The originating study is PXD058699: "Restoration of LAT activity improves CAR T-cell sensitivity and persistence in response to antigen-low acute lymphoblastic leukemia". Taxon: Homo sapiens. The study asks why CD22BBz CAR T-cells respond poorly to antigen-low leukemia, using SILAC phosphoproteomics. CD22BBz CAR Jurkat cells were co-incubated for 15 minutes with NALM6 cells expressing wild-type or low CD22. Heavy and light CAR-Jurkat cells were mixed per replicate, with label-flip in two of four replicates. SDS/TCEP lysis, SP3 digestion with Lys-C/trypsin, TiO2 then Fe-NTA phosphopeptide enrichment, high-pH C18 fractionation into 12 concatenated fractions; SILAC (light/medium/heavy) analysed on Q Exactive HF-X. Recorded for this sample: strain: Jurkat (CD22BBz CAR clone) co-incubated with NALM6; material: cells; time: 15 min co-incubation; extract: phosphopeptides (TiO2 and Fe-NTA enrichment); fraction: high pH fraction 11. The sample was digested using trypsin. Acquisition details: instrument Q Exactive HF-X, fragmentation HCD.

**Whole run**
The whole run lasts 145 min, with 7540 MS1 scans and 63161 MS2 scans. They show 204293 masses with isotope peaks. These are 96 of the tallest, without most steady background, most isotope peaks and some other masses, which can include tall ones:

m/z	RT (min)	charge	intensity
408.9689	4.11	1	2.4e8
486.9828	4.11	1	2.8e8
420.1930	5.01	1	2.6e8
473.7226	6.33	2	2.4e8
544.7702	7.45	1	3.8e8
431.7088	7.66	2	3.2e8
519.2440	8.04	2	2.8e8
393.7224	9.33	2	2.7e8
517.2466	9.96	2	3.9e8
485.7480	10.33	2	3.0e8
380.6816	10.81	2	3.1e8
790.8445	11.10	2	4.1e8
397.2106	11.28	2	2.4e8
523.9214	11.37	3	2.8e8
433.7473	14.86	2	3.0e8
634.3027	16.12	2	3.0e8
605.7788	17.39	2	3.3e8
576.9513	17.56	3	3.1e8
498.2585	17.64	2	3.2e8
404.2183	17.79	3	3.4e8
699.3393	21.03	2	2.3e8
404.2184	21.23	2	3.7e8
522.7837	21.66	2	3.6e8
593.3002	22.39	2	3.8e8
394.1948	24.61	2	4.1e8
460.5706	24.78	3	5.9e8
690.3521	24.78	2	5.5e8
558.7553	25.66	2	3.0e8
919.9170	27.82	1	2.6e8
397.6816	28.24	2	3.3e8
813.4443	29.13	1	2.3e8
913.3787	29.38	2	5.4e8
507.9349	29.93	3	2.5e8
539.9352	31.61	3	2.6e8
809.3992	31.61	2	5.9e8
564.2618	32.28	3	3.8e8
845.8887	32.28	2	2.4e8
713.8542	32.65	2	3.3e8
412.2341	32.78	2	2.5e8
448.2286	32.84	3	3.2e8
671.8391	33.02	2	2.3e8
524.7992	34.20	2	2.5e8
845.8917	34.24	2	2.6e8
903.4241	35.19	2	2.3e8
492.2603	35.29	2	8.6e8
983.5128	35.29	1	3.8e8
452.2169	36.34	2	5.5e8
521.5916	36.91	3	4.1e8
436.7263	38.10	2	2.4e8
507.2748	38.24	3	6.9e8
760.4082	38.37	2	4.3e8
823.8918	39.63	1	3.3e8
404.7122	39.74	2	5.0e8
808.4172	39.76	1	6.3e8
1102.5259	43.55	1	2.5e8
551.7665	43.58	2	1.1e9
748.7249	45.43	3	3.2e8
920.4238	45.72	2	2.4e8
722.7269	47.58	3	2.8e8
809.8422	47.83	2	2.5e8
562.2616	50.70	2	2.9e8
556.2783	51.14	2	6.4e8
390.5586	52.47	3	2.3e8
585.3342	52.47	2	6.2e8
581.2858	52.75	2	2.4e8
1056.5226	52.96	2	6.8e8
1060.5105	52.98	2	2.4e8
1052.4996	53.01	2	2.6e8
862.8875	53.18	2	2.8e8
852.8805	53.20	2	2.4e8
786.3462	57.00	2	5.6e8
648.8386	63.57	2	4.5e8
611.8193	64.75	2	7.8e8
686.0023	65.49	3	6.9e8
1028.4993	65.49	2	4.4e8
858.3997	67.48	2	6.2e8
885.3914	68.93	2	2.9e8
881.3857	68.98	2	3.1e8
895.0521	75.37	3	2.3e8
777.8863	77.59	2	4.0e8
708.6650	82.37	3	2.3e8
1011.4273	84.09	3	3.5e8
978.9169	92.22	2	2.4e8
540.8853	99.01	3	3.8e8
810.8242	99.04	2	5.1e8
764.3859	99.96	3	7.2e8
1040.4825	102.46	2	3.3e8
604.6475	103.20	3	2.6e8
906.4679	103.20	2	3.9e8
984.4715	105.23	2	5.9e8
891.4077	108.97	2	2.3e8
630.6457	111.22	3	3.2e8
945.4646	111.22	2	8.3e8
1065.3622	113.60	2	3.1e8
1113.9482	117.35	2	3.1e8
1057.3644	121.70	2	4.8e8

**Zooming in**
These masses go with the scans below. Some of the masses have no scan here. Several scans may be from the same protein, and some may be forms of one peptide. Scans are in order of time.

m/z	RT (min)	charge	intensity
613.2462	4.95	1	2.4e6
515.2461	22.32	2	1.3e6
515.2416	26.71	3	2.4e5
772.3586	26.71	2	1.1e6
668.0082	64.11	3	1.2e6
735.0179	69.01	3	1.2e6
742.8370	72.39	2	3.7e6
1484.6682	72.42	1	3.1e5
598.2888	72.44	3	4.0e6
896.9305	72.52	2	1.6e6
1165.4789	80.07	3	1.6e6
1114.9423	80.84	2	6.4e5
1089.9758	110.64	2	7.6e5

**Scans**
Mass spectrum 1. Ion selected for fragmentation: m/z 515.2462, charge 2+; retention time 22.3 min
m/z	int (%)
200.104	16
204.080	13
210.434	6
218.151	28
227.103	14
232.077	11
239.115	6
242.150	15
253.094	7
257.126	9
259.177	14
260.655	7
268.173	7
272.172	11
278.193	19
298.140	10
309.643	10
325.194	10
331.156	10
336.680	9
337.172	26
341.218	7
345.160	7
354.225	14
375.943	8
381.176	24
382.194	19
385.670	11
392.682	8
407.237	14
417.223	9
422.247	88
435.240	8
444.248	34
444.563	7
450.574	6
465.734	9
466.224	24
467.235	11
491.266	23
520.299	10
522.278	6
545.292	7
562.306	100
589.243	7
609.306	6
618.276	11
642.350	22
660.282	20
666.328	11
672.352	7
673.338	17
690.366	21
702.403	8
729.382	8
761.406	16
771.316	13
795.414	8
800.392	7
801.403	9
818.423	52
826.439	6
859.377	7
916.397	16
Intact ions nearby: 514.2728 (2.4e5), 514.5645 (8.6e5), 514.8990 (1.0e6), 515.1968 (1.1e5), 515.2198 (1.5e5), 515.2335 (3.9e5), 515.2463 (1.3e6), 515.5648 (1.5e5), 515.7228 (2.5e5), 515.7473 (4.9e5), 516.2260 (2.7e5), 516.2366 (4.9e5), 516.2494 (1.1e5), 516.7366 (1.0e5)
What each peak is:
  268.173 y2 +SR(+6.02)
  325.194 y3 +G
  422.247 y4 +P
  589.243 y5 +S(+79.97)
  660.282 y6 +A
  859.377 y8 +AQ
  916.397 y9 +G
  242.150 b3 +LGA
  491.266 y5-H3PO4
  562.306 y6-H3PO4
  690.366 y7-H3PO4
  771.316 y7-NH3
  385.670 y7-H2O^2
  761.406 y8-H3PO4
  818.423 y9-H3PO4
  200.104 int. AQ
  257.126 int. GAQ
Potential peptides:
- LGAQAS(+79.97)PGSR(+6.02), high
Source protein: Endoribonuclease ZC3H12A (ZC3H12A, Q5D1E8)

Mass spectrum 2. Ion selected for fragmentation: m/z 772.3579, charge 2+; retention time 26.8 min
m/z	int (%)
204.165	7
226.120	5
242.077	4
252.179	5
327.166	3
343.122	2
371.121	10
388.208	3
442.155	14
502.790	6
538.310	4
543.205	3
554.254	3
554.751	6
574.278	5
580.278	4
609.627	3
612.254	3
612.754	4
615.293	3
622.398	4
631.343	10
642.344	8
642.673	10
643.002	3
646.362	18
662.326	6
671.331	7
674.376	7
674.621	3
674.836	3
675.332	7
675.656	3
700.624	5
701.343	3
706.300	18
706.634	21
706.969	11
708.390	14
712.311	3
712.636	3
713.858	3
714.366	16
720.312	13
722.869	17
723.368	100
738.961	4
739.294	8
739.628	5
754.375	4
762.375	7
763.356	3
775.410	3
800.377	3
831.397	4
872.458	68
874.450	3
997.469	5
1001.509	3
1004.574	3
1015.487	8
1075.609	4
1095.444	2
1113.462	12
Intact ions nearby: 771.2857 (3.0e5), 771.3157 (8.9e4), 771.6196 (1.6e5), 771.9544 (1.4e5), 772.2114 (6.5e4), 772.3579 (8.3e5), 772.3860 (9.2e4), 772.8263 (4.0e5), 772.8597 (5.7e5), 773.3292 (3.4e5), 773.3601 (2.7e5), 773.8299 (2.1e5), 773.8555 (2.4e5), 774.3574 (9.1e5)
What each peak is:
  646.362 y6
  775.410 y7 +E
  388.208 y7^2
  872.458 y8 +P
  1004.574 y9 +K(+4.03)
  502.790 y9^2
  1075.609 y10 +A
  538.310 y10^2
  631.343 y12^2 +GE
  242.077 b3-H3PO4
  371.121 b4-H3PO4
  442.155 b5-H3PO4
  574.278 b6-H3PO4
  671.331 b7-H3PO4
  800.377 b8-H3PO4
  723.368 p-H3PO4^2
  763.356 p-H2O^2
  204.165 int. AK(+4.03)
Potential peptides:
- S(+79.97)DGEAK(+4.03)PEPSPSPR(+6.02), high
Source protein: DNA (cytosine-5)-methyltransferase 1 (DNMT1, P26358)

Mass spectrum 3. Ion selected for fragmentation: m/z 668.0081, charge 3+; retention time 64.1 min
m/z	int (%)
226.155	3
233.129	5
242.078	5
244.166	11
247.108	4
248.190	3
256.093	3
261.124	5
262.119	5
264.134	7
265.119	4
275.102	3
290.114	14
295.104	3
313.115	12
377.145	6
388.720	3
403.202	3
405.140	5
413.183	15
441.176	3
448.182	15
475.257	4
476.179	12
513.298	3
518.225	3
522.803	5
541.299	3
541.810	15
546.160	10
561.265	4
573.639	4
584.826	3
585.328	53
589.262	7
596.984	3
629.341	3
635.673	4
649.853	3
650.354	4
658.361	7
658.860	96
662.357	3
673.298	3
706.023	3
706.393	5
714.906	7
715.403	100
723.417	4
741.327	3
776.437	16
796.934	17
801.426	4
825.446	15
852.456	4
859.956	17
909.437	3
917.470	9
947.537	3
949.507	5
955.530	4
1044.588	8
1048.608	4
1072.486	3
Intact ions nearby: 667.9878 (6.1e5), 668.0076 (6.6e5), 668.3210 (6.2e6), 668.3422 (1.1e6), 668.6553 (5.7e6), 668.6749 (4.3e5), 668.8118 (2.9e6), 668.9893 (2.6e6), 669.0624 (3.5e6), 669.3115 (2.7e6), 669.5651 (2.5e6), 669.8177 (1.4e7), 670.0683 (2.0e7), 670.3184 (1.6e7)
What each peak is:
  723.417 y6
  852.456 y7 +E
  949.507 y8 +P
  475.257 y8^2
  662.357 b5
  706.393 y6-NH3
  955.530 b8-H3PO4
Potential peptides:
- ELQR(+6.02)EPLT(+79.97)PEEVQSVR(+6.02), low
Source protein: Anamorsin (CIAPIN1, Q6FI81), if the peptide is right

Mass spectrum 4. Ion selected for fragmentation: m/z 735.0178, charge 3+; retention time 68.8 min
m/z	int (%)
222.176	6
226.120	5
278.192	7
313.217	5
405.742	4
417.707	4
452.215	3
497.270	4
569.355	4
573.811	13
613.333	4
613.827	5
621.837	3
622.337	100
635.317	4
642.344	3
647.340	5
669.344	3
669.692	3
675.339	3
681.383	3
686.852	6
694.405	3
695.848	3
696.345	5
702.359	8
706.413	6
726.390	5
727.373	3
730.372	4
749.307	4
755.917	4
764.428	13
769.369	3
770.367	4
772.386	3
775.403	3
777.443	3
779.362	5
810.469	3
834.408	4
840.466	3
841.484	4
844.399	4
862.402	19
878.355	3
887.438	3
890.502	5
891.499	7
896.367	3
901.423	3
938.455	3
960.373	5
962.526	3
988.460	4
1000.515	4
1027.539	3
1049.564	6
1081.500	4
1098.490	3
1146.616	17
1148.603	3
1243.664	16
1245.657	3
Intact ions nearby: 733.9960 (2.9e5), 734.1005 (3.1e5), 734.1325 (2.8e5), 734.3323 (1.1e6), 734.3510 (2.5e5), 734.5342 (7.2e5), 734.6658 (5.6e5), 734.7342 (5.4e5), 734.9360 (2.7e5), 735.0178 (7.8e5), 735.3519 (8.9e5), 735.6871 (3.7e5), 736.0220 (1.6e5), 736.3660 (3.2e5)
What each peak is:
  569.355 y4
  706.413 y5 +H
  777.443 y6 +A
  891.499 y7 +N
  962.526 y8 +A
  1049.564 y9 +S
  1146.616 y10 +P
  573.811 y10^2
  1243.664 y11 +P
  622.337 y11^2
  755.917 y14^2 +PGI
  960.373 b8
  613.333 y11-H2O^2
  613.827 y11-NH3^2
  313.217 b3-H3PO4
  862.402 b8-H3PO4
  702.359 p-H3PO4^3
Potential peptides:
- T(+79.97)PK(+4.03)DS(+79.97)PGIPPSANAHQLFR(+6.02), high
Source protein: Ribosomal protein S6 kinase alpha-3 (RPS6KA3, P51812)

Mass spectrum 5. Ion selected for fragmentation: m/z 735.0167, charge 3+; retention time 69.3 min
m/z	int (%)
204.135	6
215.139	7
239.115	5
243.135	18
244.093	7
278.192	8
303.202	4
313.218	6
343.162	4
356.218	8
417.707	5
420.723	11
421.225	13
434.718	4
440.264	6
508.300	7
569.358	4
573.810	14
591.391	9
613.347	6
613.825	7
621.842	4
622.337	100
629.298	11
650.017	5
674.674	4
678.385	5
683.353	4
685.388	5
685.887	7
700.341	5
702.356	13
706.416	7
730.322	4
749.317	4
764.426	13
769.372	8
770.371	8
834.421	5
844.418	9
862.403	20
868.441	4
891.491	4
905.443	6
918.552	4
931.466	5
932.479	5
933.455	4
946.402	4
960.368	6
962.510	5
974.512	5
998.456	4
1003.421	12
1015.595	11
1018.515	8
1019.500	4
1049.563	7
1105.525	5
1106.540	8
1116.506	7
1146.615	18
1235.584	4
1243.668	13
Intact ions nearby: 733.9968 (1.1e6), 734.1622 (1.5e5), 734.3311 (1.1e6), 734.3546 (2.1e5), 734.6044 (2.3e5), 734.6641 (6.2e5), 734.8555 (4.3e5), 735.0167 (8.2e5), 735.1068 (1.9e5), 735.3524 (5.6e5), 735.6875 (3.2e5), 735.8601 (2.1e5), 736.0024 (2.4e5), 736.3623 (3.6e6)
The same precursor as scan 4 and at about the same time. Shared peaks include scan 4's y4, y5, y7, y9, y10, y10^2, y11 and y11^2.
What each peak is:
  569.358 y4
  706.416 y5 +H
  891.491 y7 +NA
  1049.563 y9 +SA
  1146.615 y10 +P
  573.810 y10^2
  1243.668 y11 +P
  622.337 y11^2
  960.368 b8
  749.317 b14^2
  613.825 y11-NH3^2
  313.218 b3-H3PO4
  862.403 b8-H3PO4
  700.341 b14-H3PO4^2
  702.356 p-H3PO4^3
Potential peptides:
- T(+79.97)PK(+4.03)DS(+79.97)PGIPPSANAHQLFR(+6.02), fairly high
Source protein: Ribosomal protein S6 kinase alpha-3 (RPS6KA3, P51812)

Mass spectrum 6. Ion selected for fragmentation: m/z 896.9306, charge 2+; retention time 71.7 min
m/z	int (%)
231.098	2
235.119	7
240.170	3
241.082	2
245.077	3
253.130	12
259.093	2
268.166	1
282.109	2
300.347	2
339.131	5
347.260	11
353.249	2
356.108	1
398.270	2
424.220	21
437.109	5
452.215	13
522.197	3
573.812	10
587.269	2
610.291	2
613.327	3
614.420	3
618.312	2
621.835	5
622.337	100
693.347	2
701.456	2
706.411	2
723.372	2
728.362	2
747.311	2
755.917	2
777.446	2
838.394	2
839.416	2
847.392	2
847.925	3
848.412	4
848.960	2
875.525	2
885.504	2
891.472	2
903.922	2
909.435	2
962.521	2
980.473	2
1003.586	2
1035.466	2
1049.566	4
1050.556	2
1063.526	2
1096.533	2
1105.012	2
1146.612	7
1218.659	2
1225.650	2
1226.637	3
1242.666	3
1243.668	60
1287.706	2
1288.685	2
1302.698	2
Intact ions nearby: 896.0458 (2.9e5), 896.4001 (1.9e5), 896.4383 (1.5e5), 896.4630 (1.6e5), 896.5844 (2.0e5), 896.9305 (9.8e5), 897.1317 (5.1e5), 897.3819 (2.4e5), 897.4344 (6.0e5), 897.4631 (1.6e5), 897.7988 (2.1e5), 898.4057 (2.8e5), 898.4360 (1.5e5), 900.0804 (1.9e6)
Against scan 5, the neutral mass is about 410.18 Da lighter. The peaks in common include that scan's y5, y9, y10, y10^2, y11 and y11^2.
What each peak is:
  706.411 y5
  777.446 y6 +A
  962.521 y8 +AN
  1049.566 y9 +S
  1146.612 y10 +P
  573.812 y10^2
  1243.668 y11 +P
  622.337 y11^2
  755.917 y14^2 +PGI
  839.416 y15^2 +S(+79.97)
  437.109 b4
  1225.650 y11-H2O
  1226.637 y11-NH3
  613.327 y11-H2O^2
  282.109 b3-H3PO4
  339.131 b4-H3PO4
  452.215 b5-H3PO4
  268.166 int. PGI
Potential peptides:
- DS(+79.97)PGIPPSANAHQLFR(+6.02), high
Source protein: Ribosomal protein S6 kinase alpha-3 (RPS6KA3, P51812)

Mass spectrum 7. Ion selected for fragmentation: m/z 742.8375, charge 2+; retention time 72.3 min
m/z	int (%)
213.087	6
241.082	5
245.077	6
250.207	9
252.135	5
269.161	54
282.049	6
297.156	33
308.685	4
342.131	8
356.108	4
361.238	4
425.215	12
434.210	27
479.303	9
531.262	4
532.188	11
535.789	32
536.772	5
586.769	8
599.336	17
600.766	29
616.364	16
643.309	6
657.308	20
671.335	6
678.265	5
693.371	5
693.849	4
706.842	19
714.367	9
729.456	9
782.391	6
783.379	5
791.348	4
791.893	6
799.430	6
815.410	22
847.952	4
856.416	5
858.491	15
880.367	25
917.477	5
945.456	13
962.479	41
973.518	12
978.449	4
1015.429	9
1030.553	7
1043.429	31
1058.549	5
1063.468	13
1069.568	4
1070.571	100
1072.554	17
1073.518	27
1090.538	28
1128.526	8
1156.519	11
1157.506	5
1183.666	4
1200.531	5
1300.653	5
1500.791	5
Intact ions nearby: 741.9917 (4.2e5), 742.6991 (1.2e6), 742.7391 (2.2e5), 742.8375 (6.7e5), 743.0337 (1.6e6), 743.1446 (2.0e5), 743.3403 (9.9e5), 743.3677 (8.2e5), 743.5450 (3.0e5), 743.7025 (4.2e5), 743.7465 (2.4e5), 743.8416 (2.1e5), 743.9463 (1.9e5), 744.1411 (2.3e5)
What each peak is:
  250.207 y2 +VK(+4.03)
  599.336 y5 +GYE
  714.367 y6 +D
  815.410 y7 +T
  962.479 y8 +F
  1090.538 y9 +Q
  282.049 b2 +NS(+79.97)
  361.238 y3-H2O
  945.456 y8-NH3
  1073.518 y9-NH3
  536.772 y9-H2O^2
  297.156 b3-H3PO4
  425.215 b4-H3PO4
  693.849 p-H3PO4^2
Potential peptides:
- NS(+79.97)IQFTDGYEVK(+4.03), high
Source protein: Ribosomal protein S6 kinase alpha-3 (RPS6KA3, P51812)

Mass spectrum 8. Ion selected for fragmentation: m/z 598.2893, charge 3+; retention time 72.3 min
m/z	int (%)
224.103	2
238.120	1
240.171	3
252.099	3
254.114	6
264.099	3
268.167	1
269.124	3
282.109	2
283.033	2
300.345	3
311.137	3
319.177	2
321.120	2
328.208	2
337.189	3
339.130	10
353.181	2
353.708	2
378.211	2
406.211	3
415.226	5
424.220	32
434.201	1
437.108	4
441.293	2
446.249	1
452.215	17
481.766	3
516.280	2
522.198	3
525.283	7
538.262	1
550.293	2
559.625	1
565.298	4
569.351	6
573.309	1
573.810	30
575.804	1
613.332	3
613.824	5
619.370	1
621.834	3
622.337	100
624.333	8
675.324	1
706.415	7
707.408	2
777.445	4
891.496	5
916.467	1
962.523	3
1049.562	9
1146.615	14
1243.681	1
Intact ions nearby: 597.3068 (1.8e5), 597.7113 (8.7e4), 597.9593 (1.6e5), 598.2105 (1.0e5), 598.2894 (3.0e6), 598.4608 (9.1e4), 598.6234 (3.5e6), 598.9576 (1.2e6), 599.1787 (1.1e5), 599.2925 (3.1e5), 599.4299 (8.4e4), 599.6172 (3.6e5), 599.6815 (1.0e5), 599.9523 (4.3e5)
The same neutral mass as scan 6, at another charge. Recurring here: that scan's b4, y5, y6, y8, y9, y10, y10^2 and y11^2.
What each peak is:
  328.208 y2 +FR(+6.02)
  441.293 y3 +L
  569.351 y4 +Q
  706.415 y5 +H
  353.708 y5^2
  777.445 y6 +A
  891.496 y7 +N
  446.249 y7^2
  962.523 y8 +A
  481.766 y8^2
  1049.562 y9 +S
  525.283 y9^2
  1146.615 y10 +P
  573.810 y10^2
  622.337 y11^2 +P
  283.033 b2 +DS(+79.97)
  437.108 b4 +PG
  516.280 y9-H2O^2
  565.298 y10-NH3^2
  613.332 y11-H2O^2
  613.824 y11-NH3^2
  282.109 b3-H3PO4
  339.130 b4-H3PO4
  452.215 b5-H3PO4
  268.167 int. PGI
  353.181 int. PPSA
  538.262 int. PPSANA
Potential peptides:
- DS(+79.97)PGIPPSANAHQLFR(+6.02), high
Source protein: Ribosomal protein S6 kinase alpha-3 (RPS6KA3, P51812)

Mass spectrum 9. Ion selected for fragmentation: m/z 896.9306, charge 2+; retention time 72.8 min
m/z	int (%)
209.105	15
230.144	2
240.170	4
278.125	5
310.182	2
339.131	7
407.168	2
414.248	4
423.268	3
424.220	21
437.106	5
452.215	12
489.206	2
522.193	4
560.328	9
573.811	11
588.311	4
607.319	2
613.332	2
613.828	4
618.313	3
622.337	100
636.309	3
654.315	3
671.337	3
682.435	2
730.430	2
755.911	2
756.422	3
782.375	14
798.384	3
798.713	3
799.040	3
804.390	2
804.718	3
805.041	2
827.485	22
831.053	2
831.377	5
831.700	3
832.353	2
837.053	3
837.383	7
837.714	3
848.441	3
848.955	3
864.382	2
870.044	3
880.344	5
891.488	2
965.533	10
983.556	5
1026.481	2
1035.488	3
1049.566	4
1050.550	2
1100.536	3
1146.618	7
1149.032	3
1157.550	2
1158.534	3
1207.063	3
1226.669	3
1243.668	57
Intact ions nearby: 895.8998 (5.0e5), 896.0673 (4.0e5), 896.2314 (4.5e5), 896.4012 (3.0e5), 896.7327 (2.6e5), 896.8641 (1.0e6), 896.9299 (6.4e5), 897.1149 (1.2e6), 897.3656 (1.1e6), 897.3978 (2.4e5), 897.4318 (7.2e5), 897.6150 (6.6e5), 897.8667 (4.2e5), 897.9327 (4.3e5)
Same precursor as scan 6. The peaks in common include scan 6's b4, y9, y10, y10^2, y11, y11^2 and y14^2.
What each peak is:
  891.488 y7
  1049.566 y9 +SA
  1146.618 y10 +P
  573.811 y10^2
  1243.668 y11 +P
  622.337 y11^2
  755.911 y14^2 +PGI
  437.106 b4
  613.332 y11-H2O^2
  613.828 y11-NH3^2
  339.131 b4-H3PO4
  452.215 b5-H3PO4
  804.390 b9-H3PO4
  209.105 int. AH
Potential peptides:
- DS(+79.97)PGIPPSANAHQLFR(+6.02), fairly high
Source protein: Ribosomal protein S6 kinase alpha-3 (RPS6KA3, P51812)

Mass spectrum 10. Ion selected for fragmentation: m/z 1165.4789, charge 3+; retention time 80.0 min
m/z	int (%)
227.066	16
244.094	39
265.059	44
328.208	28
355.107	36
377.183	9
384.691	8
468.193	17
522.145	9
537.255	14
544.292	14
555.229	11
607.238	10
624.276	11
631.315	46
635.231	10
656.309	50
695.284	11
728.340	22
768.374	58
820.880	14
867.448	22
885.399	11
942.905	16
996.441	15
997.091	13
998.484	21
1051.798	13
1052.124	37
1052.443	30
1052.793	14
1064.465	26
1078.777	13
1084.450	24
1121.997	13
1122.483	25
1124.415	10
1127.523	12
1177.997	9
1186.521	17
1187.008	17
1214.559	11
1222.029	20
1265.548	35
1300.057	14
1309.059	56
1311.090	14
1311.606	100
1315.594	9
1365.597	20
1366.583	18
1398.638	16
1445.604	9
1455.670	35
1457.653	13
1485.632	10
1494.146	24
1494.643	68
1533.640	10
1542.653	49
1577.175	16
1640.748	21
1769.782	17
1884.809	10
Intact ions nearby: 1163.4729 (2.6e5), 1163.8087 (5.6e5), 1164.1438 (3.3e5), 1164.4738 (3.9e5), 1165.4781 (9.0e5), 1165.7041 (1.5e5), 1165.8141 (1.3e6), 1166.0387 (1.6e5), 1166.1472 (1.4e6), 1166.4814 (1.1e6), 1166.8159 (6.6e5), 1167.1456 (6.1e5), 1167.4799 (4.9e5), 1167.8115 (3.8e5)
What each peak is:
  328.208 y2 +FR(+6.02)
  544.292 y4 +SE
  631.315 y5 +S
  768.374 y6 +H
  384.691 y6^2
  867.448 y7 +V
  998.484 y8 +M
  1127.523 y9 +E
  1214.559 y10 +S
  1311.606 y11 +P
  656.309 y11^2
  1398.638 y12 +S
  1455.670 y13 +G
  728.340 y13^2
  1640.748 y15 +GQ
  820.880 y15^2
  1769.782 y16 +E
  885.399 y16^2
  1884.809 y17 +D
  942.905 y17^2
  1064.465 y20^2 +SGV
  1121.997 y21^2 +D
  1186.521 y22^2 +E
  1222.029 y23^2 +A
  1265.548 y24^2 +S
  1309.059 y25^2 +S
  1365.597 y26^2 +L
  1445.604 y27^2 +C(+57.02)
  1494.146 y28^2 +P
  1084.450 y30^3 +PS(+79.97)
  244.094 b2 +DQ
  1177.997 y22-NH3^2
  1300.057 y25-H2O^2
  1485.632 y28-NH3^2
  1577.175 y30-H3PO4^2
  227.066 b2-NH3
  265.059 int. PS(+79.97)
  522.145 int. PS(+79.97)PC(+57.02)
  635.231 int. PS(+79.97)PC(+57.02)L
  1494.643 y28^2 iso1
Potential peptides:
- DQPS(+79.97)PC(+57.02)LSSAEDSGVDEGQGSPSEMVHSSEFR(+6.02), high
Source protein: Pleckstrin homology domain-containing family M member 2 (PLEKHM2, Q8IWE5)

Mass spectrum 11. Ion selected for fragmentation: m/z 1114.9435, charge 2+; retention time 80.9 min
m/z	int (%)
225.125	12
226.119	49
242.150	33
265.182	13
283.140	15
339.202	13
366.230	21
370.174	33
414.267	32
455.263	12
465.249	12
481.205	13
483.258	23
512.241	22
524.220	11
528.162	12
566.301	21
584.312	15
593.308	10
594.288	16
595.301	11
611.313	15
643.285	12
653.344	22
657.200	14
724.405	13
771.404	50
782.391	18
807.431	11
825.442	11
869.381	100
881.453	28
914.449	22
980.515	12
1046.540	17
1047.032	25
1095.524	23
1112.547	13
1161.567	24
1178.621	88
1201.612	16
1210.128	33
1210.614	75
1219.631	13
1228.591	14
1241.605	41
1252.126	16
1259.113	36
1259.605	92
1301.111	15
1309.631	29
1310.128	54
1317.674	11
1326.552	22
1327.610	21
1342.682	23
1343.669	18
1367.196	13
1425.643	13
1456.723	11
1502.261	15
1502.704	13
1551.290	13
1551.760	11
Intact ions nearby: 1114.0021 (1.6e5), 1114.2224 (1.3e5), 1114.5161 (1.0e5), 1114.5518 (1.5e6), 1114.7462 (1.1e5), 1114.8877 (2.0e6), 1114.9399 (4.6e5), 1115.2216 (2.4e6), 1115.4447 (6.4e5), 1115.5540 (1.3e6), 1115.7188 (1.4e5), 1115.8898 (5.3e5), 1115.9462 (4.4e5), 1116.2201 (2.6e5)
What each peak is:
  512.241 y4
  643.285 y5 +M
  869.381 y7 +PE
  1326.552 y11
  1425.643 y12 +V
  414.267 y4-H3PO4
  771.404 y7-H3PO4
  1228.591 y11-H3PO4
  528.162 b5-H2O
  657.200 b6-H2O
Potential peptides:
- EADDDEEVDDNIPEMPS(+79.97)PK(+4.03), fairly high
Source protein: DNA (cytosine-5)-methyltransferase 1 (DNMT1, P26358)

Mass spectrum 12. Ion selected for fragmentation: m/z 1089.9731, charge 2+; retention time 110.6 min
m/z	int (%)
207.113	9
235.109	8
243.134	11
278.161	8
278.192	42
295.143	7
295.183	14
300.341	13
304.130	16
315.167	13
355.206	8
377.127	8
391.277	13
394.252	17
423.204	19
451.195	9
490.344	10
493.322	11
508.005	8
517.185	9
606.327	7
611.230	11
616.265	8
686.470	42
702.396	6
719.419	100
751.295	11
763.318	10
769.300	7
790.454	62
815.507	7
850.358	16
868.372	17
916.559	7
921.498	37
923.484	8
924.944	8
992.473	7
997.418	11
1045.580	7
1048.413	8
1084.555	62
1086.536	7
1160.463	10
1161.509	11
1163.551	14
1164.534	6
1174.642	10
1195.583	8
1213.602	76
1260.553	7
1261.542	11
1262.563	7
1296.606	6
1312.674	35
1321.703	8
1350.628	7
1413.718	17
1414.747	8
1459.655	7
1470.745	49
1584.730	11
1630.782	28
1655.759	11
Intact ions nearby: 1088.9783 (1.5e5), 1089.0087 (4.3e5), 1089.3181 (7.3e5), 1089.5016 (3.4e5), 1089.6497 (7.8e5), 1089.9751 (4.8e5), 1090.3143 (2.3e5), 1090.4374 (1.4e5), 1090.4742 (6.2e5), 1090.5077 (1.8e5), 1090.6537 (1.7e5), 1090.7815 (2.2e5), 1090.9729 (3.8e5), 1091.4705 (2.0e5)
What each peak is:
  295.183 y2 +NR(+6.02)
  394.252 y3 +V
  493.322 y4 +V
  719.419 y6 +PE
  790.454 y7 +A
  921.498 y8 +M
  1084.555 y9 +Y
  1213.602 y10 +E
  1312.674 y11 +V
  1413.718 y12 +T
  1470.745 y13 +G
  1630.782 y14 +C(+57.02)
  235.109 b2 +AY
  702.396 y6-NH3
  1195.583 y10-H2O
  304.130 b3-H3PO4
  451.195 b4-H3PO4
  611.230 b5-H3PO4
  769.300 b7-H3PO4
  868.372 b8-H3PO4
  997.418 b9-H3PO4
  207.113 a2
Potential peptides:
- AYS(+79.97)FC(+57.02)GTVEYMAPEVVNR(+6.02), high
Source protein: Ribosomal protein S6 kinase alpha-3 (RPS6KA3, P51812) (or a close relative)

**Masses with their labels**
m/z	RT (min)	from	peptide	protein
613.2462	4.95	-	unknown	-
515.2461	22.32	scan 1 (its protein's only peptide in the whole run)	LGAQAS(+79.97)PGSR(+6.02)	ZC3H12A (rests on one peptide)
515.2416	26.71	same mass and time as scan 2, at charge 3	S(+79.97)DGEAK(+4.03)PEPSPSPR(+6.02)	DNMT1
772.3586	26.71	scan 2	S(+79.97)DGEAK(+4.03)PEPSPSPR(+6.02)	DNMT1
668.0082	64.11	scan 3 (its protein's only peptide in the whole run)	ELQR(+6.02)EPLT(+79.97)PEEVQSVR(+6.02) (uncertain)	CIAPIN1, if the peptide is right (rests on one peptide)
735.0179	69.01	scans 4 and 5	T(+79.97)PK(+4.03)DS(+79.97)PGIPPSANAHQLFR(+6.02)	RPS6KA3
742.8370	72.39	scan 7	NS(+79.97)IQFTDGYEVK(+4.03)	RPS6KA3
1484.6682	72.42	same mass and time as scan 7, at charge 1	NS(+79.97)IQFTDGYEVK(+4.03)	RPS6KA3
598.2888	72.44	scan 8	DS(+79.97)PGIPPSANAHQLFR(+6.02)	RPS6KA3
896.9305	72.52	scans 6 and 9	DS(+79.97)PGIPPSANAHQLFR(+6.02)	RPS6KA3
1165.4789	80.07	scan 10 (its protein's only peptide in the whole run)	DQPS(+79.97)PC(+57.02)LSSAEDSGVDEGQGSPSEMVHSSEFR(+6.02)	PLEKHM2 (rests on one peptide)
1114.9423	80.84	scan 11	EADDDEEVDDNIPEMPS(+79.97)PK(+4.03)	DNMT1
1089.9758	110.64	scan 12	AYS(+79.97)FC(+57.02)GTVEYMAPEVVNR(+6.02)	RPS6KA3 (or a close relative)

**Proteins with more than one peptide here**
- Scans 2 and 11: 2 peptides of DNA (cytosine-5)-methyltransferase 1 (DNMT1, P26358). These scans cover residues 143-156 and 698-716 of its 1616 residues.
- Scans 4, 5, 6, 7, 8, 9 and 12: 4 peptides of Ribosomal protein S6 kinase alpha-3 (RPS6KA3, P51812). These scans cover residues 225-242, 365-383 and 414-425 of its 740 residues. 1 of the peptides could also come from a close relative.